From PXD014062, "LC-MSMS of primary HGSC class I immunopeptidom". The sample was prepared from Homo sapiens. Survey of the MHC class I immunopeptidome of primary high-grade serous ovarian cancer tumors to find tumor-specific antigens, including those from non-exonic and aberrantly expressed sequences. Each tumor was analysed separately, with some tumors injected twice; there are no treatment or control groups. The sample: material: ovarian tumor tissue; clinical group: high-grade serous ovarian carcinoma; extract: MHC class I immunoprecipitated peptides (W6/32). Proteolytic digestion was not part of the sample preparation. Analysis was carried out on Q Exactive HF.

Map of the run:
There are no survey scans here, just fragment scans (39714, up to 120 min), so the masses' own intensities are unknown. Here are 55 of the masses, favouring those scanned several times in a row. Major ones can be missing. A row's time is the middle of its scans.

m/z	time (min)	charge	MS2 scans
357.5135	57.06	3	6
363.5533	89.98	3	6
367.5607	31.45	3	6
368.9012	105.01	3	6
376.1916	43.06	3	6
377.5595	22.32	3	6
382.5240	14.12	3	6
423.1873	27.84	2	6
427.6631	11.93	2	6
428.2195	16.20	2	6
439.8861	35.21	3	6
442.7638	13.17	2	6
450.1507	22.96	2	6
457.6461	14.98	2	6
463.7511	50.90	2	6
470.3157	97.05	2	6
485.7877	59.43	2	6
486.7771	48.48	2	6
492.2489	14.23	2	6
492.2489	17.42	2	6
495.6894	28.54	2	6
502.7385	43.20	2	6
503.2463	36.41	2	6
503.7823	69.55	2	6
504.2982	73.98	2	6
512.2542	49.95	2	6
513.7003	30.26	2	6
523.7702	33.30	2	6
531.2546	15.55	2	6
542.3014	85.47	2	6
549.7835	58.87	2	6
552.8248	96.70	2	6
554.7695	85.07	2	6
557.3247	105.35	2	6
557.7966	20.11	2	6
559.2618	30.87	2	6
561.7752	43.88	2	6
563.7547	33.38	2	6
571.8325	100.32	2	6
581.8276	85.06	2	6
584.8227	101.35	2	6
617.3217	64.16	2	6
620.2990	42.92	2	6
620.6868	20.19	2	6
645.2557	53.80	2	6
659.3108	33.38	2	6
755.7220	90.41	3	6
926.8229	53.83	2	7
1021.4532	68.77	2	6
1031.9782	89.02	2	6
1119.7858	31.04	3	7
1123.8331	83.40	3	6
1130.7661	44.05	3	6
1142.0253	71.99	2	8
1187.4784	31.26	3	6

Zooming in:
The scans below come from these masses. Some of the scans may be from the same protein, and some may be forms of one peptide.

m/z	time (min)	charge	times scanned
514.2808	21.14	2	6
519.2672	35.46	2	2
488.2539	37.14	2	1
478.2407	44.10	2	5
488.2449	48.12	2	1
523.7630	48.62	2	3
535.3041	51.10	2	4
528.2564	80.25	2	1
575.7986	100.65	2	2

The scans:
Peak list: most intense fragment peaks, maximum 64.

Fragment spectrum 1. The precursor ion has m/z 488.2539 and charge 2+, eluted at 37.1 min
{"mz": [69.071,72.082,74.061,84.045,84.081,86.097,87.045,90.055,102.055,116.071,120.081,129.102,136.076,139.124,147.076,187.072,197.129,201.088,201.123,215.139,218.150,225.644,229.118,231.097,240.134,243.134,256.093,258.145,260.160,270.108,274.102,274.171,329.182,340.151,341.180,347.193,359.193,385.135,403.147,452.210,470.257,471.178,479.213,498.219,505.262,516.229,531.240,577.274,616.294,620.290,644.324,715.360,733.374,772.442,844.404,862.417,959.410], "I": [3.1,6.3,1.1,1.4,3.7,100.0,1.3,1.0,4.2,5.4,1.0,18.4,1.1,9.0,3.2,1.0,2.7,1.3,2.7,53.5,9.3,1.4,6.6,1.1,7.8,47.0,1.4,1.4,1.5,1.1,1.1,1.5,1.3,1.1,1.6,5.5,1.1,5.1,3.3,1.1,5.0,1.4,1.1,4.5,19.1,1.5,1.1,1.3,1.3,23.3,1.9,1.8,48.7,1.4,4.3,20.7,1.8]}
ID: IEIDGTEKA (confidence 99%)
Source protein: GA-binding protein alpha chain (GABPA, Q06546)
Peak annotations:
90.055,y1
218.150,y2
347.193,y3
505.262,y5
620.290,y6
733.374,y7
862.417,y8
243.134,b2
201.123,y2-NH3
329.182,y3-H2O
715.360,y7-H2O
844.404,y8-H2O
215.139,a2
229.118,int(ID)
231.097,int(TE)
240.134,int(EK-H2O)
256.093,int(DGT-H2O)
258.145,int(EK)
274.102,int(DGT)
341.180,int(TEK-H2O)
359.193,int(TEK)
403.147,int(DGTE)
74.061,imm(T)
84.045,imm(E-H2O)
84.081,imm(K-NH3)
86.097,imm(L/I)
102.055,imm(E)

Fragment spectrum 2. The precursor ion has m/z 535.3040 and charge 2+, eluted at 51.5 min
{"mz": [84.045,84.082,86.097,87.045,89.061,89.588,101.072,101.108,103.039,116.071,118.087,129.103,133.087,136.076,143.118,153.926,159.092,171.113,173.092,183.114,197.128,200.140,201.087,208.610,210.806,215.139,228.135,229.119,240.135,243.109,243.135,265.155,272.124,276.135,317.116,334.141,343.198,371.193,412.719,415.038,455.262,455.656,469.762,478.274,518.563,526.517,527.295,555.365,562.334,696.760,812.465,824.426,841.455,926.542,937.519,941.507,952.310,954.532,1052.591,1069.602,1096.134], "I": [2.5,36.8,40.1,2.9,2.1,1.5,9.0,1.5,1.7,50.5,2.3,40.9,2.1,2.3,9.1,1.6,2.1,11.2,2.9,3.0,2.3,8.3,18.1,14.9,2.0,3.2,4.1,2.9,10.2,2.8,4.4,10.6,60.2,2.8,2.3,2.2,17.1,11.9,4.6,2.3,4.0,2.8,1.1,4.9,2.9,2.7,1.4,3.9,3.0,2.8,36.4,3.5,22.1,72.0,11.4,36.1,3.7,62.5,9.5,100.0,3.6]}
ID: KEQERLGIP (confidence 99%)
Source protein: GA-binding protein alpha chain (GABPA, Q06546)
Peak annotations:
116.071,y1
555.365,y5
812.465,y7
941.507,y8
841.455,b7
954.532,b8
240.135,b2-H2O
824.426,b7-NH3
412.719,b7-NH3²⁺
937.519,b8-NH3
101.108,a1
926.542,a8
1069.602,precursor
527.295,int(QERL)
84.045,imm(E-H2O)
84.082,imm(K-NH3)
86.097,imm(L/I)
101.072,imm(Q)

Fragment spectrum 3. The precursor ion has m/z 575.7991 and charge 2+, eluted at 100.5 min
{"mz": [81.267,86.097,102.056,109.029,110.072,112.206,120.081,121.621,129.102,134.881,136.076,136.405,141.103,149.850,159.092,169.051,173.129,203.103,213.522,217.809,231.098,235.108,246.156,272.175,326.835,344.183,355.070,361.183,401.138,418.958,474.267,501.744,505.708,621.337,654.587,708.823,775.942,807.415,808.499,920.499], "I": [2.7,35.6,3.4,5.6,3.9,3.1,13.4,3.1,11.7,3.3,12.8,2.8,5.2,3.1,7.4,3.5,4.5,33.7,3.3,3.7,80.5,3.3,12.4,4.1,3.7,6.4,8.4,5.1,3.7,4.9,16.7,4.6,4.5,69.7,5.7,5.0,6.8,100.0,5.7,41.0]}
ID: TEIWFLDRA (confidence 99%)
Source protein: Tubulin polyglutamylase complex subunit 2 (TPGS2, Q68CL5)
Peak annotations:
246.156,y2
361.183,y3
474.267,y4
621.337,y5
807.415,y6
920.499,y7
231.098,b2
344.183,b3
203.103,a2
86.097,imm(L/I)
102.056,imm(E)
120.081,imm(F)
159.092,imm(W)

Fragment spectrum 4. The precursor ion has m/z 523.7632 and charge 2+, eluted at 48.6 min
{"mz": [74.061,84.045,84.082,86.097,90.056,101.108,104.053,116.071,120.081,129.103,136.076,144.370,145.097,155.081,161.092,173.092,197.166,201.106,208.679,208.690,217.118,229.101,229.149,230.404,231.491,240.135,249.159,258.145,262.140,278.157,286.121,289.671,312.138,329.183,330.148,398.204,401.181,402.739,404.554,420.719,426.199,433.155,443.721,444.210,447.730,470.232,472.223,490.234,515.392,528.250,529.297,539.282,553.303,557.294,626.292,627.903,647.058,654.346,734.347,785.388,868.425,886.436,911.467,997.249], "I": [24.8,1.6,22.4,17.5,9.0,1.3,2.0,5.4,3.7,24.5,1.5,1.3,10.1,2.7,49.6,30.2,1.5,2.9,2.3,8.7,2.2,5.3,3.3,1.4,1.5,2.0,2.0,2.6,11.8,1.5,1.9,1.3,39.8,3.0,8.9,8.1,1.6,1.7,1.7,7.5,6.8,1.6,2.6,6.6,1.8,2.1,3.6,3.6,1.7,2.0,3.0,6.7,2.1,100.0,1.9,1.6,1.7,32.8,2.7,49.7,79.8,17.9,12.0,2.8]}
ID: KEADLPMTAA (confidence 99%)
Source protein: DDB1- and CUL4-associated factor 1 (DCAF1, Q9Y4B6)
Peak annotations:
90.056,y1
161.092,y2
262.140,y3
490.234,y5
258.145,b2
329.183,b3
444.210,b4
557.294,b5
654.346,b6
785.388,b7
886.436,b8
443.721,b8²⁺
472.223,y5-H2O
240.135,b2-H2O
426.199,b4-H2O
539.282,b5-H2O
868.425,b8-H2O
470.232,b9-H2O²⁺
101.108,a1
529.297,a5
145.097,int(TA-CO)
155.081,int(TA-H2O)
173.092,int(TA)
201.106,int(PM-CO)
229.101,int(PM)
312.138,int(PMT-H2O)
330.148,int(PMT)
74.061,imm(T)
84.045,imm(E-H2O)
84.082,imm(K-NH3)
86.097,imm(L/I)
104.053,imm(M)

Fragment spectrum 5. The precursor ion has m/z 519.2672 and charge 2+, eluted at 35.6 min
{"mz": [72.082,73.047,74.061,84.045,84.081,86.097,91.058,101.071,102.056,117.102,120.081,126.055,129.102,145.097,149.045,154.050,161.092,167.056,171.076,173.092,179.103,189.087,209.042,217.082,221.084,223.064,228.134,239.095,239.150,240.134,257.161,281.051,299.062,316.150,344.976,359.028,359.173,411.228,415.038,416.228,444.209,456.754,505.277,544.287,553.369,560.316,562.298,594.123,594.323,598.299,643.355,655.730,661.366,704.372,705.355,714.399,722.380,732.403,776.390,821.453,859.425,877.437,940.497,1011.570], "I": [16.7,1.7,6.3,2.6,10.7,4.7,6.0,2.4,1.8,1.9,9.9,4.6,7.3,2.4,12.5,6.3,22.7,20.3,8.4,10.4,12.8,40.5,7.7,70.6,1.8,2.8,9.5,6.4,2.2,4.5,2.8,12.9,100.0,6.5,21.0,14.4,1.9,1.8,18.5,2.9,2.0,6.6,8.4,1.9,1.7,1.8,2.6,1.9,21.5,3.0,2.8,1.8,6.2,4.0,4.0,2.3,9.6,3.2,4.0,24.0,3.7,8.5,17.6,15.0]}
ID: SEVQKGFTAA (confidence 99%)
Source protein: O(6)-methylguanine-induced apoptosis 2 (STPG1, Q5TH74)
Peak annotations:
161.092,y2
594.323,y6
722.380,y7
821.453,y8
411.228,y8²⁺
217.082,b2
316.150,b3
444.209,b4
776.390,b7
877.437,b8
704.372,y7-H2O
705.355,y7-NH3
859.425,b8-H2O
189.087,a2
72.082,imm(V)
74.061,imm(T)
84.045,imm(E-H2O)
84.081,imm(K-NH3)
101.071,imm(Q)
102.056,imm(E)
120.081,imm(F)

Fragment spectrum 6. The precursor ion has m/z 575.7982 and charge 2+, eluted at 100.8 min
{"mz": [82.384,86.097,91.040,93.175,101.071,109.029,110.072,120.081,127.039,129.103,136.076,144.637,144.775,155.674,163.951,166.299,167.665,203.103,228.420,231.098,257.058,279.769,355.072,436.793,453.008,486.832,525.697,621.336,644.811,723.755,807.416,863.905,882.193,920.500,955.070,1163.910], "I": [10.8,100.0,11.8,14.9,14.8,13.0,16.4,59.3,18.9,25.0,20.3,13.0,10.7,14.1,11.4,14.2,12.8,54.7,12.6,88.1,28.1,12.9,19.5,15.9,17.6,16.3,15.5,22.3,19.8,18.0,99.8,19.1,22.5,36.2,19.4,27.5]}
Same precursor as scan 3 and at about the same time. Recurring here: scan 3's b2, y5, y6 and y7.
ID: TEIWFLDRA (confidence 90%)
Source protein: Tubulin polyglutamylase complex subunit 2 (TPGS2, Q68CL5)
Peak annotations:
621.336,y5
807.416,y6
920.500,y7
231.098,b2
203.103,a2
86.097,imm(L/I)
120.081,imm(F)

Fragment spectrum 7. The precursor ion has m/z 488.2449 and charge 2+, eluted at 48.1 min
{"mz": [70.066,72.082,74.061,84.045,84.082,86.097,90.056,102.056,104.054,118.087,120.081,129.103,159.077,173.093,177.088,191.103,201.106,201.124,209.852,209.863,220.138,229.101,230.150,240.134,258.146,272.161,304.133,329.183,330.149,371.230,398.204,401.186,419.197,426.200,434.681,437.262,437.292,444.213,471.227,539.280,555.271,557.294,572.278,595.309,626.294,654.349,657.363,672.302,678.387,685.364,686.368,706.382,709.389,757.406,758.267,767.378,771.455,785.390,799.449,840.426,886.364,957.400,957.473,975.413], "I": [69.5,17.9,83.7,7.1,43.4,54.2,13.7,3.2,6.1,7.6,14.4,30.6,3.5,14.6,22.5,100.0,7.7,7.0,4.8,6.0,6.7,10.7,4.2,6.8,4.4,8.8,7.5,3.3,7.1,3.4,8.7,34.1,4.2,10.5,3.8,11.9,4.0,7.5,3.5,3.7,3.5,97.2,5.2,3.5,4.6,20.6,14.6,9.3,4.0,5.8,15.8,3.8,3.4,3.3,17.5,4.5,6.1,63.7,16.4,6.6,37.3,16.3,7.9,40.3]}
Compared with scan 4, the neutral mass is about 71.04 Da lighter. Shared peaks include scan 4's b2, b3, b4, b5, b6, b7 and y1. Shifted by that mass: scan 4's y3 to 191.103 (y2 here), y5 to 419.197 (y4 here).
ID: KEADLPMTA (confidence 99%)
Source protein: DDB1- and CUL4-associated factor 1 (DCAF1, Q9Y4B6)
Peak annotations:
90.056,y1
191.103,y2
419.197,y4
258.146,b2
329.183,b3
444.213,b4
557.294,b5
654.349,b6
785.390,b7
173.093,y2-H2O
304.133,y3-H2O
401.186,y4-H2O
240.134,b2-H2O
426.200,b4-H2O
539.280,b5-H2O
767.378,b7-H2O
230.150,a2
201.106,int(PM-CO)
229.101,int(PM)
330.149,int(PMT)
70.066,imm(P)
74.061,imm(T)
84.045,imm(E-H2O)
84.082,imm(K-NH3)
86.097,imm(L/I)
102.056,imm(E)
104.054,imm(M)

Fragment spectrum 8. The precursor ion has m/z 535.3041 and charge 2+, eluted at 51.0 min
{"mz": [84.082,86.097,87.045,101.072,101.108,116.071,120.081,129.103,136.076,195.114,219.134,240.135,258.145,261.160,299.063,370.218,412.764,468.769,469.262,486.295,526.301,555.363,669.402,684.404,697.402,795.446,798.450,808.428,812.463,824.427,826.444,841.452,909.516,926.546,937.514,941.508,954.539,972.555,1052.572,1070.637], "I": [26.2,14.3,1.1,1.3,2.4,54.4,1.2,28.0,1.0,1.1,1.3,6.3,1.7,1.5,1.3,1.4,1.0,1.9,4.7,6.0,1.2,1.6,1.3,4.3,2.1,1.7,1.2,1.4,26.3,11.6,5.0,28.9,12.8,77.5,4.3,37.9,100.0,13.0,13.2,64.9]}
The same precursor as scan 2. The peaks in common include that scan's b7, b8, y1, y5, y7 and y8.
ID: KEQERLGIP (confidence 99%)
Source protein: GA-binding protein alpha chain (GABPA, Q06546)
Peak annotations:
116.071,y1
555.363,y5
684.404,y6
812.463,y7
941.508,y8
258.145,b2
841.452,b7
954.539,b8
795.446,y7-NH3
240.135,b2-H2O
824.427,b7-NH3
937.514,b8-NH3
468.769,b8-H2O²⁺
469.262,b8-NH3²⁺
101.108,a1
926.546,a8
526.301,precursor-H2O²⁺
84.082,imm(K-NH3)
86.097,imm(L/I)
101.072,imm(Q)

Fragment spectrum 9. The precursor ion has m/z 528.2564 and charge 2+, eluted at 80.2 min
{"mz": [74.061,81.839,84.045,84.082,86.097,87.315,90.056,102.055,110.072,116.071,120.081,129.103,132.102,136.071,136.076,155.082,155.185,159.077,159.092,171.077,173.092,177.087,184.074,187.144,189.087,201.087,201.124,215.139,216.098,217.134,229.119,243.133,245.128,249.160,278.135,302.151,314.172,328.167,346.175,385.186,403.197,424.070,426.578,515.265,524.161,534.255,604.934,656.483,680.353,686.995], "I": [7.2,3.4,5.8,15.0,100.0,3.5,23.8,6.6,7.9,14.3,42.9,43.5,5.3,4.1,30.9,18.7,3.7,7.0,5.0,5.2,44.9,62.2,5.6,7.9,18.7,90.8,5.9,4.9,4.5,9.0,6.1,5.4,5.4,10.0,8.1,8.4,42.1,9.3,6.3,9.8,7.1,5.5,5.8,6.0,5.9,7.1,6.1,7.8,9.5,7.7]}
ID: AELYGPFTSA (confidence 99%)
Source protein: CD2 antigen cytoplasmic tail-binding protein 2 (CD2BP2, O95400)
Peak annotations:
90.056,y1
177.087,y2
278.135,y3
201.087,b2
314.172,b3
534.255,b5
159.077,y2-H2O
173.092,a2
155.082,int(GP)
171.077,int(TS-H2O)
189.087,int(TS)
215.139,int(EL-CO)
217.134,int(PF-CO)
243.133,int(EL)
245.128,int(PF)
302.151,int(GPF)
328.167,int(PFT-H2O)
346.175,int(PFT)
403.197,int(GPFT)
74.061,imm(T)
84.045,imm(E-H2O)
86.097,imm(L/I)
102.055,imm(E)
120.081,imm(F)
136.076,imm(Y)

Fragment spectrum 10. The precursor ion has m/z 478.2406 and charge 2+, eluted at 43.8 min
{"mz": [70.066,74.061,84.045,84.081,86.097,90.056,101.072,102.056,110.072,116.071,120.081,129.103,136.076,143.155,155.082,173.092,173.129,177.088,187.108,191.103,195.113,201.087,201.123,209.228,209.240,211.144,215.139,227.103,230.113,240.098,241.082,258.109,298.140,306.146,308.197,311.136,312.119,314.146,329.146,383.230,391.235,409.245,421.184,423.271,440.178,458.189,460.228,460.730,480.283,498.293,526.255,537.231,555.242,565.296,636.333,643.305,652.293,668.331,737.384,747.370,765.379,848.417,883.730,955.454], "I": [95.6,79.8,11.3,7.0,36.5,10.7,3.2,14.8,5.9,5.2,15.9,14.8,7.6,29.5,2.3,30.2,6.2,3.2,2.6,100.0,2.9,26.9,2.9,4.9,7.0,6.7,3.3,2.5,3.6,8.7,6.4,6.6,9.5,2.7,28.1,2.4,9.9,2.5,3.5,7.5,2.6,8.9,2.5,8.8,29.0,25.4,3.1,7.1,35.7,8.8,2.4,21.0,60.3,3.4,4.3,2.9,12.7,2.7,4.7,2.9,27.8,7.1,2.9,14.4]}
ID: QEAEPPLTA (confidence 99%)
Source protein: E3 ubiquitin-protein ligase TRIM33 (TRIM33, Q9UPN9)
Peak annotations:
90.056,y1
191.103,y2
498.293,y5
258.109,b2
329.146,b3
458.189,b4
555.242,b5
652.293,b6
765.379,b7
173.092,y2-H2O
383.230,y4-H2O
480.283,y5-H2O
240.098,b2-H2O
241.082,b2-NH3
311.136,b3-H2O
312.119,b3-NH3
440.178,b4-H2O
537.231,b5-H2O
747.370,b7-H2O
848.417,b8-H2O
101.072,a1
230.113,a2
737.384,a7
195.113,int(PP)
201.087,int(EA)
211.144,int(PL)
215.139,int(LT)
227.103,int(EP)
298.140,int(AEP)
308.197,int(PPL)
409.245,int(PPLT)
70.066,imm(P)
74.061,imm(T)
84.045,imm(E-H2O)
86.097,imm(L/I)
102.056,imm(E)

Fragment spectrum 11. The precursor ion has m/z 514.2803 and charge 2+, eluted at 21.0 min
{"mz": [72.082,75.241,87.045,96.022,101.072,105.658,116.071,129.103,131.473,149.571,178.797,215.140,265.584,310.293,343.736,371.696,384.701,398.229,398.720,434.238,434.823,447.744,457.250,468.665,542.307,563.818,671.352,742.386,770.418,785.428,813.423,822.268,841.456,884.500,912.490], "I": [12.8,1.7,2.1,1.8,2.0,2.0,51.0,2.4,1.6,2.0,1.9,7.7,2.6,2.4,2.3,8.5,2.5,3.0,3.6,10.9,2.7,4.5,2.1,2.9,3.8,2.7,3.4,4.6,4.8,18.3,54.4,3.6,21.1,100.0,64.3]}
ID: REKQEAAVP (confidence 98%)
Source protein: Ras GTPase-activating protein 3 (RASA3, Q14644)
Peak annotations:
116.071,y1
215.140,y2
542.307,b4
671.352,b5
742.386,b6
371.696,b6²⁺
813.423,b7
912.490,b8
447.744,b8-H2O²⁺
785.428,a7
884.500,a8
72.082,imm(V)
101.072,imm(Q)

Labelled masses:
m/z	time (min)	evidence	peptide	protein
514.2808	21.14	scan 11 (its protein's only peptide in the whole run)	REKQEAAVP	RASA3 (rests on one peptide)
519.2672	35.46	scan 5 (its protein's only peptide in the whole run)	SEVQKGFTAA	STPG1 (rests on one peptide)
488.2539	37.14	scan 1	IEIDGTEKA	GABPA
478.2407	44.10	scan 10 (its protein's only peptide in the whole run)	QEAEPPLTA	TRIM33 (rests on one peptide)
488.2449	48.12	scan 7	KEADLPMTA	DCAF1
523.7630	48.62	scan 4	KEADLPMTAA	DCAF1
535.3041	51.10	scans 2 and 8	KEQERLGIP	GABPA
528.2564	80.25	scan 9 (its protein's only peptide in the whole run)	AELYGPFTSA	CD2BP2 (rests on one peptide)
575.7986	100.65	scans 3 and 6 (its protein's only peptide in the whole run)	TEIWFLDRA	TPGS2 (rests on one peptide)

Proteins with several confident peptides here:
- Scans 1, 2 and 8: 2 peptides of GA-binding protein alpha chain (GABPA, Q06546). These scans cover residues 12-20 and 175-183 of its 454 residues.
- Scans 4 and 7: 2 peptides of DDB1- and CUL4-associated factor 1 (DCAF1, Q9Y4B6). These scans cover residues 872-881 of its 1507 residues.